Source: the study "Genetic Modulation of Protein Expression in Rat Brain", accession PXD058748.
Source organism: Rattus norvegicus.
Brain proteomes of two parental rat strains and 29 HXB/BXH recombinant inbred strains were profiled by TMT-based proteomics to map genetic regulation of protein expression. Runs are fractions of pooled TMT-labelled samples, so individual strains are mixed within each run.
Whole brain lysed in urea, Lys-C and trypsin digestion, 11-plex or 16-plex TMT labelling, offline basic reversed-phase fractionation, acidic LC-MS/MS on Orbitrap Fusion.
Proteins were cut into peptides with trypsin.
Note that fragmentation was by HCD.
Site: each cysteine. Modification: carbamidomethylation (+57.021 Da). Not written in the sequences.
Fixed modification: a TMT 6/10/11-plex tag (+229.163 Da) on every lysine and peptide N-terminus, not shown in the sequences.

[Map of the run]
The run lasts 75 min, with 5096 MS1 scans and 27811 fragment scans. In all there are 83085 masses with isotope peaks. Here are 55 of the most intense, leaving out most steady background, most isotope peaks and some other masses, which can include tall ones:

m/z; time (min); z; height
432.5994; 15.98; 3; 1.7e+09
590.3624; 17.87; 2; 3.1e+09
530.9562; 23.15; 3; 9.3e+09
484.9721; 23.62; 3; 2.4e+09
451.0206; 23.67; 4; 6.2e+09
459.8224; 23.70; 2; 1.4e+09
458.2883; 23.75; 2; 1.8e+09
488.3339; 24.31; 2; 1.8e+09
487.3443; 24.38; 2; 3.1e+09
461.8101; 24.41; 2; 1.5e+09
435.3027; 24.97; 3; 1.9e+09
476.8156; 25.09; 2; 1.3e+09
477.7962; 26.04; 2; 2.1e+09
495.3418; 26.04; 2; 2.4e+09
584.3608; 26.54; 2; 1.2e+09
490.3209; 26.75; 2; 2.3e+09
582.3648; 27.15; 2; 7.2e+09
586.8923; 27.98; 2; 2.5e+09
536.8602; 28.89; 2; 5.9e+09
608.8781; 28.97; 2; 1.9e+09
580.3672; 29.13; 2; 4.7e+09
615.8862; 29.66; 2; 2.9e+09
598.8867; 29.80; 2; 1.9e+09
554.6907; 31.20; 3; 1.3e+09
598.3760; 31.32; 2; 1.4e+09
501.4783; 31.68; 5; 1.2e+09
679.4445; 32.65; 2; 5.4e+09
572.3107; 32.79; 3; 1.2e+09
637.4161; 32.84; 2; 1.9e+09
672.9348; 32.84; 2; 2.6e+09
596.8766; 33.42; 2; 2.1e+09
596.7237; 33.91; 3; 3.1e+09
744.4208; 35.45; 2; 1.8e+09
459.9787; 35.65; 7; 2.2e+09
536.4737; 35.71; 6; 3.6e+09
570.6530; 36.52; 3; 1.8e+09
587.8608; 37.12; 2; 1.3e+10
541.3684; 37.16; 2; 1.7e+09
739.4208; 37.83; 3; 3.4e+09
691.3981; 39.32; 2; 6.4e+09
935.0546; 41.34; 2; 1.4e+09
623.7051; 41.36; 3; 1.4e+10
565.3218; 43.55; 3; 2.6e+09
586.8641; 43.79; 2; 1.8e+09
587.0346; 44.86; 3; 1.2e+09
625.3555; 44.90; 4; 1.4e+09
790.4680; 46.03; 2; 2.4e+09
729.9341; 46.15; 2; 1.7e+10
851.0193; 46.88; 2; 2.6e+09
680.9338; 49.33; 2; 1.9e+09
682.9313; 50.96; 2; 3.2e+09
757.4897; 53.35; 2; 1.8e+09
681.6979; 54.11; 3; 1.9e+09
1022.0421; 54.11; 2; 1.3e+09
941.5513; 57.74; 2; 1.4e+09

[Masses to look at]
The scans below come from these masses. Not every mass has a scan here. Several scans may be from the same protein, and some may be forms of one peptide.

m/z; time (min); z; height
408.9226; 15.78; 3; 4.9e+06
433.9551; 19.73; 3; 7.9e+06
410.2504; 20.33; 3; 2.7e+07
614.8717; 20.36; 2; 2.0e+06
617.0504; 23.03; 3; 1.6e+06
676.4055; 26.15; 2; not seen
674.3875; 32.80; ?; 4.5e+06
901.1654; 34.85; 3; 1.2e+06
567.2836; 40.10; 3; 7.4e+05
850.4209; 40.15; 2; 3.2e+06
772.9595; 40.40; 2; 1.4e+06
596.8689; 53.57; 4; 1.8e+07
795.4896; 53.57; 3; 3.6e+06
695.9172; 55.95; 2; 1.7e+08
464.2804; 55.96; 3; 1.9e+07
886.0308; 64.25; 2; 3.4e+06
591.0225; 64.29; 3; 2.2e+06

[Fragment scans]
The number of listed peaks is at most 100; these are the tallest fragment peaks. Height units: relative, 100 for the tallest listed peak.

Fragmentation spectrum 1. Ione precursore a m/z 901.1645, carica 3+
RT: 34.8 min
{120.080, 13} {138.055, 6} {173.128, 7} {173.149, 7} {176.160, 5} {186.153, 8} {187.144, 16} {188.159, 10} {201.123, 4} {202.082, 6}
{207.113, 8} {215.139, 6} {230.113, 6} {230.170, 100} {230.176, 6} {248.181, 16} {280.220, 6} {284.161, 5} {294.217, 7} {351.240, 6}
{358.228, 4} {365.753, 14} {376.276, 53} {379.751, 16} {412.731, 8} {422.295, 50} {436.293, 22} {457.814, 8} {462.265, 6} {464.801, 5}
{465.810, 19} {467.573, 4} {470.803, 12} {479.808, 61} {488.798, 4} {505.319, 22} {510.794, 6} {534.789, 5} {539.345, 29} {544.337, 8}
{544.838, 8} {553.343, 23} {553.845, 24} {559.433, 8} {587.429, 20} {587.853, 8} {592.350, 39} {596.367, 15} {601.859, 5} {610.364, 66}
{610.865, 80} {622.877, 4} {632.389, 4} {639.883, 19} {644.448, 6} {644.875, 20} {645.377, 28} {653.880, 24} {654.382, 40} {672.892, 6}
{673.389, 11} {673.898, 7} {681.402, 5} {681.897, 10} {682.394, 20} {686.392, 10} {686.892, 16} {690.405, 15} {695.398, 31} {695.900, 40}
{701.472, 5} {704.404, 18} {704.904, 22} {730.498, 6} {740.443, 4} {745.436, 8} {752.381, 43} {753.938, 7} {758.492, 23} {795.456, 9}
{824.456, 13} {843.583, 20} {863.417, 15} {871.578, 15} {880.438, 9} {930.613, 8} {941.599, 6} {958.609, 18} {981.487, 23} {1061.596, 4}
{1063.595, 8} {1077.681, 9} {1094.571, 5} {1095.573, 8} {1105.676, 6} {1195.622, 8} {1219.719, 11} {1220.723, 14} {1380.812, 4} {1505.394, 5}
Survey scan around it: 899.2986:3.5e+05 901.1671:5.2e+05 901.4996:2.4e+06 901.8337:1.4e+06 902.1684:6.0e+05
Peak assignments: 376.28 y_1, 505.32 y_2, 592.35 y_3, 752.38 y_4, 880.44 y_5, 981.49 y_6, 1094.57 y_7, 1195.62 y_8, 587.43 b_1, 294.22 b_1^2+, 644.45 b_2, 701.47 b_3, 351.24 b_3^2+, 758.49 b_4, 379.75 b_4^2+, 871.58 b_5, 436.29 b_5^2+, 958.61 b_6, 479.81 b_6^2+, 1105.68 b_7, 553.34 b_7^2+, 1219.72 b_8, 610.36 b_8^2+, 653.88 b_9^2+, 704.40 b_10^2+, 753.94 b_11^2+, 863.42 y_5-17, 470.80 b_6-18^2+, 544.34 b_7-18^2+, 644.88 b_9-18^2+, 695.40 b_10-18^2+, 795.46 b_12-18^2+, 559.43 a_1, 730.50 a_4, 843.58 a_5, 930.61 a_6, 1077.68 a_7, 173.13 internal-IS-28, 187.14 internal-TL-28, 201.12 internal-IS, 202.08 internal-NS, 215.14 internal-TL, 230.11 internal-TQ, 120.08 imm. F, 230.17 cleaved tag, 544.84 b_7-18^2+ isotope, 553.85 b_7^2+ isotope, 610.87 b_8^2+ isotope, 645.38 b_9-18^2+ isotope, 695.90 b_10-18^2+ isotope, 704.90 b_10^2+ isotope, 1220.72 b_8 isotope
Putative peptide: KGGGISFNSTVTLTQCSEK
Chance of being right: 99%
From: Developmentally-regulated GTP-binding protein 2 (Drg2, A6HF46)

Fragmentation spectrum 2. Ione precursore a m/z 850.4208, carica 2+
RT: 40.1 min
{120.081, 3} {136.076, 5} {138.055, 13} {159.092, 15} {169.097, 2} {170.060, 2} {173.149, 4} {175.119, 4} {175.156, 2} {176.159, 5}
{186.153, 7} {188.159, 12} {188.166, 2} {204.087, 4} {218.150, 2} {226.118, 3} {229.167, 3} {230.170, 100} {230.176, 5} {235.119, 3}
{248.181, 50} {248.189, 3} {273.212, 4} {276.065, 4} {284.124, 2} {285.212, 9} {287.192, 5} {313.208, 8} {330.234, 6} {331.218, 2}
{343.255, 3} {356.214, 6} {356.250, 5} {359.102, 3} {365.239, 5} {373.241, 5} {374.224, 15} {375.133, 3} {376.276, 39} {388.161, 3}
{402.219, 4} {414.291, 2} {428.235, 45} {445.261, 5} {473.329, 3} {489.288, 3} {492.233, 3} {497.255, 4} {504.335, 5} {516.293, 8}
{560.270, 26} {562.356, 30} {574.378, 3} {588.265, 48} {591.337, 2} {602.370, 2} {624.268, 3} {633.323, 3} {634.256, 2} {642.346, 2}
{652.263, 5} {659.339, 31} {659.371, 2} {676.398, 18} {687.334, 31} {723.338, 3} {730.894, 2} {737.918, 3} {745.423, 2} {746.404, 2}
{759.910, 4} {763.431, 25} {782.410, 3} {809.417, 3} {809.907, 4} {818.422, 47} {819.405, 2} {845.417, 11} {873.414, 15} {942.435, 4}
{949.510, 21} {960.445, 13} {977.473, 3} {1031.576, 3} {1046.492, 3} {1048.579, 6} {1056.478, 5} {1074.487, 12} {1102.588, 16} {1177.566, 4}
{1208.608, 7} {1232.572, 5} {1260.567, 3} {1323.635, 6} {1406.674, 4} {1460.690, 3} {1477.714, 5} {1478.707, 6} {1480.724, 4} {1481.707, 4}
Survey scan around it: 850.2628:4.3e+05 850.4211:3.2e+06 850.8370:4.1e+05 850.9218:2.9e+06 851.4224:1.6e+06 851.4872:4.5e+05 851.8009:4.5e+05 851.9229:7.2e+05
Peak assignments: 376.28 y_1, 562.36 y_2, 676.40 y_3, 763.43 y_4, 949.51 y_5, 1048.58 y_6, 1208.61 y_7, 1323.64 y_8, 492.23 b_2, 652.26 b_3, 659.37 y_3-17, 745.42 y_4-18, 746.40 y_4-17, 428.24 b_2-64, 588.27 b_3-64, 634.26 b_3-18, 687.33 b_4-64, 873.41 b_5-64, 960.45 b_6-64, 1074.49 b_7-64, 1260.57 b_8-64, 624.27 a_3, 818.42 precursor-64^2+, 375.13 internal-DCV, 388.16 internal-WSN, 159.09 imm. W, 230.17 cleaved tag
Putative peptide: M(+15.99)DCVWSNWK
Chance of being right: 99%
From: Isoform RTN1-S of Reticulon-1 (Rtn1, Q64548-2)

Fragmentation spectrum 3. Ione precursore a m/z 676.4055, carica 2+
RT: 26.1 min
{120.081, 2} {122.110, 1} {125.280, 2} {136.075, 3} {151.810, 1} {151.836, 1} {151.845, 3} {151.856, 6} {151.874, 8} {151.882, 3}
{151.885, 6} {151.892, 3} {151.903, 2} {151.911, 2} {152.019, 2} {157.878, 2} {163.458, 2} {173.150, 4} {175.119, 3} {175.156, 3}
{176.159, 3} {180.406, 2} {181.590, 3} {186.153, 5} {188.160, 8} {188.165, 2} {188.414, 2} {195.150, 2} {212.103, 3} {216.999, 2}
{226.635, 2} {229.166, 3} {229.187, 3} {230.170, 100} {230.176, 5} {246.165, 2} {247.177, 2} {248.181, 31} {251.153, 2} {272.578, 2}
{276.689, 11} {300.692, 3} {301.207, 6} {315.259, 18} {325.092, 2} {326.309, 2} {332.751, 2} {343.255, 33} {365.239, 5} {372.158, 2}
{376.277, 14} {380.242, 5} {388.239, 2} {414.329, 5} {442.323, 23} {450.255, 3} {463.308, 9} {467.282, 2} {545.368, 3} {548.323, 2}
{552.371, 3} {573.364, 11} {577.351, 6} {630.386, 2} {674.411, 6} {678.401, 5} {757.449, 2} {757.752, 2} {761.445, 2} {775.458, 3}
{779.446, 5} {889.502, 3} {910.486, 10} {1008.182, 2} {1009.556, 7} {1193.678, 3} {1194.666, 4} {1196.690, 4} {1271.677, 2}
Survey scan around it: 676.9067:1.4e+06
Peak assignments: 376.28 y_1, 463.31 y_2, 577.35 y_3, 678.40 y_4, 779.45 y_5, 910.49 y_6, 1009.56 y_7, 343.26 b_1, 442.32 b_2, 573.36 b_3, 674.41 b_4, 775.46 b_5, 889.50 b_6, 757.45 b_5-18, 315.26 a_1, 414.33 a_2, 545.37 a_3, 230.17 cleaved tag
Putative peptide: LVMTTNSK
Chance of being right: 99%
From: Similar to RIKEN cDNA 9330182L06 (Predicted), isoform CRA_a (Elapor2, A6K224)

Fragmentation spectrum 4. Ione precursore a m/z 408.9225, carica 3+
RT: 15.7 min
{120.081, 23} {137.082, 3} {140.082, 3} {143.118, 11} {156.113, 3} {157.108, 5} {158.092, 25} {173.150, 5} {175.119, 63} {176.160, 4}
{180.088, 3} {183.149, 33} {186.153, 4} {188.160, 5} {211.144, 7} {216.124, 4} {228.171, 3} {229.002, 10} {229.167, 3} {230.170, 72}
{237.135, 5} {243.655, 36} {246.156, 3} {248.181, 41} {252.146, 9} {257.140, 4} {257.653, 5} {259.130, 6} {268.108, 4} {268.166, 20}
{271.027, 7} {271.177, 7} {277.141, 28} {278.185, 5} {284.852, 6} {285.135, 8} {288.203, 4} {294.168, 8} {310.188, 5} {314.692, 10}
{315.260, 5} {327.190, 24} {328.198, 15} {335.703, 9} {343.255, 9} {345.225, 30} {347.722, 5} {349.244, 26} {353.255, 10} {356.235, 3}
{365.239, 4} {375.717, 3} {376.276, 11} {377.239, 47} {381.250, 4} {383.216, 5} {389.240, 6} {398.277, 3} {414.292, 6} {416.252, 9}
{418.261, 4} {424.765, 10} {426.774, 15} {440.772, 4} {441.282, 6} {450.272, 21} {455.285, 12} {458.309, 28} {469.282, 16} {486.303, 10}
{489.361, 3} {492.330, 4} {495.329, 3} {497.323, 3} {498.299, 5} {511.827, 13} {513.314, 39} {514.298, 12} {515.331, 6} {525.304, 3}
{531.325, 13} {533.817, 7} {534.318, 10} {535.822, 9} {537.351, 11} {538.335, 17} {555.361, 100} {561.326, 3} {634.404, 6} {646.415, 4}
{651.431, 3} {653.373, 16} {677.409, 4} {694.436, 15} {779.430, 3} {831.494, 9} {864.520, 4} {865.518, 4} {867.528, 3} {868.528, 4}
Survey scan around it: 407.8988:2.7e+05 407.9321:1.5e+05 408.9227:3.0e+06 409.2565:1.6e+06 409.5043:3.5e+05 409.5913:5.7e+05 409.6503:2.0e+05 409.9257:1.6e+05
Peak assignments: 175.12 y_1, 288.20 y_2, 345.23 y_3, 458.31 y_4, 555.36 y_5, 278.19 y_5^2+, 356.24 y_6^2+, 424.77 y_7^2+, 377.24 b_1, 514.30 b_2, 257.65 b_2^2+, 335.70 b_3^2+, 440.77 b_5^2+, 469.28 b_6^2+, 157.11 y_1-18, 158.09 y_1-17, 271.18 y_2-17, 328.20 y_3-17, 441.28 y_4-17, 538.34 y_5-17, 694.44 y_6-17, 347.72 y_6-17^2+, 831.49 y_7-17, 416.25 y_7-17^2+, 653.37 b_3-17, 327.19 b_3-17^2+, 375.72 b_4-17^2+, 349.24 a_1, 486.30 a_2, 183.15 internal-PI-28, 211.14 internal-PI, 268.17 internal-PIG, 294.17 internal-HR, 381.25 internal-PIGL, 120.08 imm. F, 230.17 cleaved tag
Putative peptide: FHRPIGLR
Chance of being right: 99%
From: Ankyrin 1 (Ank1, A0A8I5ZJ94)

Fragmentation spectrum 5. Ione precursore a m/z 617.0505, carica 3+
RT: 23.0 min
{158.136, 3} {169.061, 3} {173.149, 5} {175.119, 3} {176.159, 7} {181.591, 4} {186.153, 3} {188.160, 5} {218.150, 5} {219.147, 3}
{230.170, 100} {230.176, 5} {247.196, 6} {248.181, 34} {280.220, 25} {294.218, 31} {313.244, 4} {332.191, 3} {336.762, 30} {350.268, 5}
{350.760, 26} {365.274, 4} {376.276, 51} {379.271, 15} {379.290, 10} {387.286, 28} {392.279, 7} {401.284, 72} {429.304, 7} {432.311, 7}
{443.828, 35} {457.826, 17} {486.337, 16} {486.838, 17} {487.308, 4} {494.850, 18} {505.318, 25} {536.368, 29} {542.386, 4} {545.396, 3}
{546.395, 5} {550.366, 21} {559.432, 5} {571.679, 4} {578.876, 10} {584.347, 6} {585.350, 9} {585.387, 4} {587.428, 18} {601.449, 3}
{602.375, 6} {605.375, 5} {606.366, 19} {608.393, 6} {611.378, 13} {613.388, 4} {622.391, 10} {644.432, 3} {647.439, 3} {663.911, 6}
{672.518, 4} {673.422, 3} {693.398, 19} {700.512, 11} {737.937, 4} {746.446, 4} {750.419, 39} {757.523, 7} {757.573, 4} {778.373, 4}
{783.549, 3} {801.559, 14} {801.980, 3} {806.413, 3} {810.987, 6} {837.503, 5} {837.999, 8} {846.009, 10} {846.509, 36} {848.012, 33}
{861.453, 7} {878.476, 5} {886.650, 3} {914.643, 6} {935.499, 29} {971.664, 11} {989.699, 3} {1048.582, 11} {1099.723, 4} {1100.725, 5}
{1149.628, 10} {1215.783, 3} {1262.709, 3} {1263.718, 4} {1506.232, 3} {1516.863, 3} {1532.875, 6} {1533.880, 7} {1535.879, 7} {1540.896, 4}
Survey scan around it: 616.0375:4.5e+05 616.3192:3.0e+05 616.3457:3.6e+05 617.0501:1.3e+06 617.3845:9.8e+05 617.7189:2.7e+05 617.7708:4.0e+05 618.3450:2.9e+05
Peak assignments: 376.28 y_1, 505.32 y_2, 606.37 y_3, 693.40 y_4, 750.42 y_5, 878.48 y_6, 935.50 y_7, 1048.58 y_8, 1149.63 y_9, 1262.71 y_10, 587.43 b_1, 294.22 b_1^2+, 700.51 b_2, 350.76 b_2^2+, 801.56 b_3, 401.28 b_3^2+, 914.64 b_4, 457.83 b_4^2+, 971.66 b_5, 486.34 b_5^2+, 1099.72 b_6, 550.37 b_6^2+, 578.88 b_7^2+, 622.39 b_8^2+, 487.31 y_2-18, 861.45 y_6-17, 783.55 b_3-18, 392.28 b_3-18^2+, 613.39 b_8-18^2+, 663.91 b_9-18^2+, 559.43 a_1, 672.52 a_2, 886.65 a_4, 611.38 precursor-17^3+, 230.17 cleaved tag, 486.84 b_5^2+ isotope, 1100.73 b_6 isotope, 1263.72 y_10 isotope
Putative peptide: KITIGQGSTEK
Chance of being right: 99%
From: Monofunctional C1-tetrahydrofolate synthase, mitochondrial (Mthfd1l, B2GUZ3)

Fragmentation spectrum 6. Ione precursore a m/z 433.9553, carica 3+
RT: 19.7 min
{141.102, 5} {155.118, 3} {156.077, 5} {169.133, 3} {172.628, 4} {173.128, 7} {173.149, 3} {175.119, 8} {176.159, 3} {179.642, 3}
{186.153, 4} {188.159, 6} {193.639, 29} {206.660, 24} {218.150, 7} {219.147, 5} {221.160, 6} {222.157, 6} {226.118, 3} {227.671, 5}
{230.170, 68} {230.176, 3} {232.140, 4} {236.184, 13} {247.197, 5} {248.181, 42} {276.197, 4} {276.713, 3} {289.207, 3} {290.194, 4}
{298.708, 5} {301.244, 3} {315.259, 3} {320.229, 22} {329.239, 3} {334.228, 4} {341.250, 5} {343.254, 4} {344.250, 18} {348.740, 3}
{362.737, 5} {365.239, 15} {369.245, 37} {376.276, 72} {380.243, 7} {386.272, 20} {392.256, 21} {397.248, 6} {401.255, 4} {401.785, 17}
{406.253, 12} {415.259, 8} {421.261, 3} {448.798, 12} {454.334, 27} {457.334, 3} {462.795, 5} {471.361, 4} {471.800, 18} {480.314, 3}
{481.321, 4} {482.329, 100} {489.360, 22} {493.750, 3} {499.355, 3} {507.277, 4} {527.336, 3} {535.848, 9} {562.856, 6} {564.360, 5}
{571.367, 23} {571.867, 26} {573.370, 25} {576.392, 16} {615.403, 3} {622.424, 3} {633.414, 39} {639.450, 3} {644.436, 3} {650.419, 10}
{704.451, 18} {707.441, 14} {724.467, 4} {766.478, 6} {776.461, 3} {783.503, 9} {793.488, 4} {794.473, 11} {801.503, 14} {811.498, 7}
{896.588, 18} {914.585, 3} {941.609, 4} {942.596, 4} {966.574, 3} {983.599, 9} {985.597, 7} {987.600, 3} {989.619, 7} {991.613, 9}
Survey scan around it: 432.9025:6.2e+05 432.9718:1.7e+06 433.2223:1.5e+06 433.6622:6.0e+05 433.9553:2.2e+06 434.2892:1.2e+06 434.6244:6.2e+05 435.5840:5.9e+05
Peak assignments: 376.28 y_1, 489.36 y_2, 576.39 y_3, 633.41 y_4, 704.45 y_5, 801.50 y_6, 401.26 y_6^2+, 914.59 y_7, 386.27 b_1, 193.64 b_1^2+, 499.36 b_2, 298.71 b_3^2+, 334.23 b_4^2+, 724.47 b_5, 362.74 b_5^2+, 811.50 b_6, 406.25 b_6^2+, 462.80 b_7^2+, 615.40 y_4-18, 482.33 b_2-17, 290.19 b_3-17^2+, 650.42 b_4-17, 707.44 b_5-17, 793.49 b_6-18, 794.47 b_6-17, 397.25 b_6-18^2+, 471.36 a_2, 783.50 a_6, 226.12 internal-PAG, 230.17 cleaved tag
Putative peptide: RIPAGSLK
Chance of being right: 99%
From: Secretogranin-2 (Scg2, P10362)

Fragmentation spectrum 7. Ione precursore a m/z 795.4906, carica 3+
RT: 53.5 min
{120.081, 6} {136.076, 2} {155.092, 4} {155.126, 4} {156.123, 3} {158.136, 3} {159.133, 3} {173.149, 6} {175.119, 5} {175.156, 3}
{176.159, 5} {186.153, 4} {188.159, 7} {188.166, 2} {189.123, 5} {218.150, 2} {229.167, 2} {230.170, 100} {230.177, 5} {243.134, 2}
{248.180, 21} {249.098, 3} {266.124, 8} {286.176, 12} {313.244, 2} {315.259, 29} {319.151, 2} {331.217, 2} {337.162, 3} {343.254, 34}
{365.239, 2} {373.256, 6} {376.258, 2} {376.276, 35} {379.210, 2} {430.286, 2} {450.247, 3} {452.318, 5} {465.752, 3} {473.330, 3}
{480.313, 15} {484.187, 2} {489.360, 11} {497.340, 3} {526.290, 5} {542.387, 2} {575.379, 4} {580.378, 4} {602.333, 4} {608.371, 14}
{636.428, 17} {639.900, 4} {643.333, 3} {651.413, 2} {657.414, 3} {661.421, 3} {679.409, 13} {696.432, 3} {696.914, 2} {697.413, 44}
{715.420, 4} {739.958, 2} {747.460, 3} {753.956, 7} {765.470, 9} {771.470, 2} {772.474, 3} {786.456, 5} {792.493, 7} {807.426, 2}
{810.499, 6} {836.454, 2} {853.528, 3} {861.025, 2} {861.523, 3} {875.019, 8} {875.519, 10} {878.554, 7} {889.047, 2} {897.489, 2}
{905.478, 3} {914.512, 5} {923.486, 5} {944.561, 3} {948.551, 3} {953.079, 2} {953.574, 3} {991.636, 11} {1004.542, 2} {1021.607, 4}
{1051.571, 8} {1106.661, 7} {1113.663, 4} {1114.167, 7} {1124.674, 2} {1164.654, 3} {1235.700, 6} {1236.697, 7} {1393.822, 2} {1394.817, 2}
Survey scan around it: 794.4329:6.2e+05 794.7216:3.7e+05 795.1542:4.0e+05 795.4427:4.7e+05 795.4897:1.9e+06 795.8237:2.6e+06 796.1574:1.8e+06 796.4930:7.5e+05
Peak assignments: 376.28 y_1, 489.36 y_2, 636.43 y_3, 765.47 y_4, 878.55 y_5, 991.64 y_6, 1106.66 y_7, 1235.70 y_8, 853.53 y_10^2+, 889.05 y_11^2+, 953.08 y_12^2+, 1021.61 y_13^2+, 343.25 b_1, 480.31 b_2, 608.37 b_3, 679.41 b_4, 792.49 b_5, 575.38 b_6^2+, 639.90 b_7^2+, 1393.82 b_8, 697.41 b_8^2+, 753.96 b_9^2+, 810.50 b_10^2+, 875.02 b_11^2+, 948.55 b_12^2+, 747.46 y_4-18, 861.52 y_5-17, 944.56 y_12-17^2+, 315.26 a_1, 452.32 a_2, 580.38 a_3, 651.41 a_4, 243.13 internal-LE, 266.12 internal-HQ, 337.16 internal-HQA, 450.25 internal-HQAL, 542.39 internal-ALK, 602.33 internal-KED, 715.42 internal-LKED, 120.08 imm. F, 230.17 cleaved tag, 875.52 b_11^2+ isotope, 953.57 y_12^2+ isotope, 1236.70 y_8 isotope, 1394.82 b_8 isotope
Putative peptide: IHQALKEDILEFIK
Chance of being right: 99%
From: Cullin-5 (Cul5, Q9JJ31)

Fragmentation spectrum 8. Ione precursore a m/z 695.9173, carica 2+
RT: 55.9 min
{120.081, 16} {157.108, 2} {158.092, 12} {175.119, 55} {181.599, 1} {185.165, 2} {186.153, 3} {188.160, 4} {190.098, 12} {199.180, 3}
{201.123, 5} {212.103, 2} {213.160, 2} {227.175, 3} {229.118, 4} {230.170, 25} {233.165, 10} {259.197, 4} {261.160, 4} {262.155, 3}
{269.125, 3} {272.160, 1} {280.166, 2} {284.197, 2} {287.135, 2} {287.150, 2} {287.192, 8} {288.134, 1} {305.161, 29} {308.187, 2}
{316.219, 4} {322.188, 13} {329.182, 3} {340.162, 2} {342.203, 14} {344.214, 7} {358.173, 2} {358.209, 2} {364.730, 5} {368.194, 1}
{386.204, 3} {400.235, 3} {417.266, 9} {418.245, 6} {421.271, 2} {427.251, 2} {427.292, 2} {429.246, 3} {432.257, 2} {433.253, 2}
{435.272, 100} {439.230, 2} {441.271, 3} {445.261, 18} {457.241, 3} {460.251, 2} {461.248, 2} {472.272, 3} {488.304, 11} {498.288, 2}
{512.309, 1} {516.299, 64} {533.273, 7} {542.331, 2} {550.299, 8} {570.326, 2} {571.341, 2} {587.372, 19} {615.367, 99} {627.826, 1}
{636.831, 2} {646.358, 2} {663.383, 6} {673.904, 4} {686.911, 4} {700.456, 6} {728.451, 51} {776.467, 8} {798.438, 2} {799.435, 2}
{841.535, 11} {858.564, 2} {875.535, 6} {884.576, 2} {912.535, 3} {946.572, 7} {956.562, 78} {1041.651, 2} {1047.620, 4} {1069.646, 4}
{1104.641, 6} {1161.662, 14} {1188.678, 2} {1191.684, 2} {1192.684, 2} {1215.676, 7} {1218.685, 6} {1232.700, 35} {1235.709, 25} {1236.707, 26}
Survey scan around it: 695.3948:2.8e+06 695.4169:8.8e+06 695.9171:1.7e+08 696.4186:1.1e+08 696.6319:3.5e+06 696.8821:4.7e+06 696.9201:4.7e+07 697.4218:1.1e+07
Peak assignments: 175.12 y_1, 322.19 y_2, 435.27 y_3, 550.30 y_4, 663.38 y_5, 776.47 y_6, 875.54 y_7, 946.57 y_8, 1047.62 y_9, 1104.64 y_10, 287.19 b_1, 344.21 b_2, 445.26 b_3, 516.30 b_4, 615.37 b_5, 728.45 b_6, 841.54 b_7, 956.56 b_8, 1069.65 b_9, 157.11 y_1-18, 158.09 y_1-17, 305.16 y_2-17, 418.25 y_3-17, 533.27 y_4-17, 646.36 y_5-17, 427.25 b_3-18, 498.29 b_4-18, 259.20 a_1, 316.22 a_2, 417.27 a_3, 488.30 a_4, 587.37 a_5, 700.46 a_6, 1041.65 a_9, 686.91 precursor-18^2+, 185.17 internal-VI-28, 199.18 internal-IL-28, 201.12 internal-LD-28, 213.16 internal-VI, 227.18 internal-IL, 229.12 internal-LD, 233.17 internal-IF-28, 261.16 internal-IF, 272.16 internal-TAV, 284.20 internal-AVI, 329.18 internal-GTAV, 342.20 internal-ILD, 441.27 internal-VILD, 120.08 imm. F, 230.17 cleaved tag
Putative peptide: GGTAVILDIFR
Chance of being right: 99%
From: N-terminal EF-hand calcium-binding protein 2 (Necab2, F1LQY6)

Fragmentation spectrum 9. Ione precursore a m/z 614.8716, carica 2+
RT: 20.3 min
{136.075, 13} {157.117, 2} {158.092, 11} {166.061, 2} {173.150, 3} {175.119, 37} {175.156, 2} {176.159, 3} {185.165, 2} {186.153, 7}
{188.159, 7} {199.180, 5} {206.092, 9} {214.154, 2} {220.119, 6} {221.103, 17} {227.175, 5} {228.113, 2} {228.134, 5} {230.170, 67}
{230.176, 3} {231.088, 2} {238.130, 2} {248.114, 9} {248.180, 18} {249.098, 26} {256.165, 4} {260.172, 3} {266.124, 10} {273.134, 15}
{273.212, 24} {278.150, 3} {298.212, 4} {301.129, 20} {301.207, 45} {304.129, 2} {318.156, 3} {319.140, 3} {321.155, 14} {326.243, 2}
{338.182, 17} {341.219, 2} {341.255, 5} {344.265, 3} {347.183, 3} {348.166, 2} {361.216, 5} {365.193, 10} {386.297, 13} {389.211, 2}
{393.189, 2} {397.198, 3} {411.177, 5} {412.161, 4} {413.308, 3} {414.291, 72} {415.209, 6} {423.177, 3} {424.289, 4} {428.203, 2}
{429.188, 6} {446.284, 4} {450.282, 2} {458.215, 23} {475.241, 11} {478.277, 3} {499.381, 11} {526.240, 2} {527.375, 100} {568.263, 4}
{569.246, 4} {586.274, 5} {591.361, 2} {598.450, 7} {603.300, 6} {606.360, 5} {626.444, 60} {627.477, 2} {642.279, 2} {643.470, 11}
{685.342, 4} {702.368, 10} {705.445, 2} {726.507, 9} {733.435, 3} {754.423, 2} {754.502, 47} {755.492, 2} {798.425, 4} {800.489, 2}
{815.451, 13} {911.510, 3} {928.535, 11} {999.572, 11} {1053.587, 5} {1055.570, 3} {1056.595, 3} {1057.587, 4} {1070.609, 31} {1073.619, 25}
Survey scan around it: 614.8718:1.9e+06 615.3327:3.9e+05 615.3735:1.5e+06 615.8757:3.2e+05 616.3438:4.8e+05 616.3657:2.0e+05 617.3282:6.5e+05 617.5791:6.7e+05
Peak assignments: 175.12 y_1, 338.18 y_2, 475.24 y_3, 603.30 y_4, 702.37 y_5, 815.45 y_6, 928.54 y_7, 301.21 b_1, 414.29 b_2, 527.38 b_3, 626.44 b_4, 754.50 b_5, 446.28 b_6^2+, 158.09 y_1-17, 321.16 y_2-17, 458.22 y_3-17, 586.27 y_4-17, 685.34 y_5-17, 798.43 y_6-17, 911.51 y_7-17, 273.21 a_1, 386.30 a_2, 499.38 a_3, 598.45 a_4, 726.51 a_5, 606.36 precursor-17^2+, 199.18 internal-LL-28, 227.18 internal-LL, 228.13 internal-VQ, 238.13 internal-QH-28, 266.12 internal-QH, 273.13 internal-HY-28, 301.13 internal-HY, 326.24 internal-LLV, 341.22 internal-LVQ, 365.19 internal-VQH, 429.19 internal-QHY, 478.28 internal-LVQH, 136.08 imm. Y, 230.17 cleaved tag
Putative peptide: ALLVQHYR
Chance of being right: 99%
From: UDP-N-acetylhexosamine pyrophosphorylase-like protein 1 (Uap1l1, B5DEH4)

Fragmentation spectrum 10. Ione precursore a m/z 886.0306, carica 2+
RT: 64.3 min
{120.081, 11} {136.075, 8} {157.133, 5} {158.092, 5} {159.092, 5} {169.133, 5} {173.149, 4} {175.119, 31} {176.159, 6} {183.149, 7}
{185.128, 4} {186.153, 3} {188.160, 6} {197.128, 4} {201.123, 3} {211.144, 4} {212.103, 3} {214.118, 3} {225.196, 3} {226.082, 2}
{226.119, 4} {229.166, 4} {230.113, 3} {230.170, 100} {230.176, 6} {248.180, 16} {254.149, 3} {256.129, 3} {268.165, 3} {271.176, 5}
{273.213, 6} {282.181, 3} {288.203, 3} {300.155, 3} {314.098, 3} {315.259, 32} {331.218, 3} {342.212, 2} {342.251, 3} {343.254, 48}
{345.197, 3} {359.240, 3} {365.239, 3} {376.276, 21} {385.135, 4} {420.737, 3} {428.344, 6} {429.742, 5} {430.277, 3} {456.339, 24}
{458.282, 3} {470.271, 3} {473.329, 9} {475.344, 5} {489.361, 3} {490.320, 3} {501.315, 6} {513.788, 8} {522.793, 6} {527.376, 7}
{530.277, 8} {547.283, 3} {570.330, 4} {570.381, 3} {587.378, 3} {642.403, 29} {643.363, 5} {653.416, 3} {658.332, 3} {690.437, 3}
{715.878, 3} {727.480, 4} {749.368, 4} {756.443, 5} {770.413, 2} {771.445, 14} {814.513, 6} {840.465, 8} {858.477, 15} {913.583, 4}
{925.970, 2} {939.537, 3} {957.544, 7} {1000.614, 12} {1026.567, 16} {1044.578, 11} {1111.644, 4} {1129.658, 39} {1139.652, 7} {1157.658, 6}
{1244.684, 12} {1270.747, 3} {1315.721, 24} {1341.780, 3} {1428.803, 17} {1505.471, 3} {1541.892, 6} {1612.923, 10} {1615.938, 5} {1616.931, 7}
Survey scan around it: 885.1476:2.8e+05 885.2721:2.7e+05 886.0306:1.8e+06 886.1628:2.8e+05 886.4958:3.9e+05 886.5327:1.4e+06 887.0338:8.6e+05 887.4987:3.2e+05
Peak assignments: 175.12 y_1, 288.20 y_2, 359.24 y_3, 430.28 y_4, 501.32 y_5, 727.48 y_7, 814.51 y_8, 913.58 y_9, 1000.61 y_10, 1129.66 y_11, 1244.68 y_12, 1315.72 y_13, 1428.80 y_14, 343.25 b_1, 456.34 b_2, 527.38 b_3, 642.40 b_4, 771.45 b_5, 858.48 b_6, 957.54 b_7, 1044.58 b_8, 1157.66 b_9, 1270.75 b_10, 1341.78 b_11, 158.09 y_1-17, 271.18 y_2-17, 342.21 y_3-17, 1111.64 y_11-18, 840.47 b_6-18, 939.54 b_7-18, 1026.57 b_8-18, 1139.65 b_9-18, 315.26 a_1, 428.34 a_2, 157.13 internal-IA-28, 185.13 internal-IA, 201.12 internal-SL, 214.12 internal-AAA, 300.16 internal-IAD, 230.17 cleaved tag
Putative peptide: LIADESVSLLAAALR
Chance of being right: 99%
From: Monofunctional C1-tetrahydrofolate synthase, mitochondrial (Mthfd1l, B2GUZ3)

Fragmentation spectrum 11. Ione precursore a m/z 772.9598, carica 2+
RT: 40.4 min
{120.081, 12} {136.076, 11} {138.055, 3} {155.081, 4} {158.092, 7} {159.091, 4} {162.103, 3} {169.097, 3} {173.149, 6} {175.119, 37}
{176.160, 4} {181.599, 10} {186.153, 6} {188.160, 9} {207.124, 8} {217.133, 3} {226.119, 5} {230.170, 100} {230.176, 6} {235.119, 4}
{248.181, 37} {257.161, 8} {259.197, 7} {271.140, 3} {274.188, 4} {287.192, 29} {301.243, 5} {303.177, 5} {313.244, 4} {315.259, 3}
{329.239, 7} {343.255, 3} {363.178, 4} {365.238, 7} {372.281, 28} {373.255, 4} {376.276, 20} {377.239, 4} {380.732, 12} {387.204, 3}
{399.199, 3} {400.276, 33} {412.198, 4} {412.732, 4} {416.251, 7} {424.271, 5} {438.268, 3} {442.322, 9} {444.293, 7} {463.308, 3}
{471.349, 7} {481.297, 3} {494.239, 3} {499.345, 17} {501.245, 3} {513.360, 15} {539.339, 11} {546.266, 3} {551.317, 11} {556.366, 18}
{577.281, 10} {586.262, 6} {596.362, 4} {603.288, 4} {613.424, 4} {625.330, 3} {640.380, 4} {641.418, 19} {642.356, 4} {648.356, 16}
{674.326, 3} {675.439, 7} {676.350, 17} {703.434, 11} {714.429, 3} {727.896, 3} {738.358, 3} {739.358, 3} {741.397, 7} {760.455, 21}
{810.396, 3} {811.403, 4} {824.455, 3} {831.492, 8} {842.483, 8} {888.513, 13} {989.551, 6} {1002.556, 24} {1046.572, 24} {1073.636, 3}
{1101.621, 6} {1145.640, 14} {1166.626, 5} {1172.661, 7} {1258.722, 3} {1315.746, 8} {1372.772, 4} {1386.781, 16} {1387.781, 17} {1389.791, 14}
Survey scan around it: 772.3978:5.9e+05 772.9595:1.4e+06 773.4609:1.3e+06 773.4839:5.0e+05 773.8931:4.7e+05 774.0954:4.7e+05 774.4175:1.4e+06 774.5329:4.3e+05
Peak assignments: 175.12 y_1, 274.19 y_2, 373.26 y_3, 444.29 y_4, 714.43 y_7, 842.48 y_9, 989.55 y_10, 1046.57 y_11, 1145.64 y_12, 1258.72 y_13, 287.19 b_1, 400.28 b_2, 499.35 b_3, 556.37 b_4, 703.43 b_5, 760.46 b_6, 831.49 b_7, 888.51 b_8, 1002.56 b_9, 1101.62 b_10, 1172.66 b_11, 158.09 y_1-17, 257.16 y_2-17, 640.38 y_6-17, 259.20 a_1, 372.28 a_2, 471.35 a_3, 675.44 a_5, 1073.64 a_10, 271.14 internal-GNV, 120.08 imm. F, 230.17 cleaved tag
Putative peptide: GLVGFGAGNVAVVR
Chance of being right: 99%
From: Major facilitator superfamily domain containing 8 (Mfsd8, A0A8I6ANA0)

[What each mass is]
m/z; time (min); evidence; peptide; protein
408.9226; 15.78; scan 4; FHRPIGLR; Ank1
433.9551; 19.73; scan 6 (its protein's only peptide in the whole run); RIPAGSLK; Scg2 (rests on one peptide)
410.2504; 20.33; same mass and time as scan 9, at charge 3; ALLVQHYR; Uap1l1
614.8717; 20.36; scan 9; ALLVQHYR; Uap1l1
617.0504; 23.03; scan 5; KITIGQGSTEK; Mthfd1l
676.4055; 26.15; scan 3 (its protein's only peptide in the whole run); LVMTTNSK; Elapor2 (rests on one peptide)
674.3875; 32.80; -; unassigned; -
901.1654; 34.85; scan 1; KGGGISFNSTVTLTQCSEK; Drg2
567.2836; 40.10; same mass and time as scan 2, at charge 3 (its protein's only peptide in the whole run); M(+15.99)DCVWSNWK; Rtn1 (rests on one peptide)
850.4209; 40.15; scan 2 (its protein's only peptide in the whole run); M(+15.99)DCVWSNWK; Rtn1 (rests on one peptide)
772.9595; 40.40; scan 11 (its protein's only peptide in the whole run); GLVGFGAGNVAVVR; Mfsd8 (rests on one peptide)
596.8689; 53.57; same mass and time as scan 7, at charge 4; IHQALKEDILEFIK; Cul5
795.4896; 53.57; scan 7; IHQALKEDILEFIK; Cul5
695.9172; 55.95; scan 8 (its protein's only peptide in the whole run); GGTAVILDIFR; Necab2 (rests on one peptide)
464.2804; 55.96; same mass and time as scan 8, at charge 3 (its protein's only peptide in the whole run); GGTAVILDIFR; Necab2 (rests on one peptide)
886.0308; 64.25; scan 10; LIADESVSLLAAALR; Mthfd1l
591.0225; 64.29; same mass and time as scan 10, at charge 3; LIADESVSLLAAALR; Mthfd1l

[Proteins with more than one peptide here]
- Scans 5 and 10: 2 peptides of Monofunctional C1-tetrahydrofolate synthase, mitochondrial (Mthfd1l, B2GUZ3). These scans cover residues 311-325 and 585-595 of its 977 residues.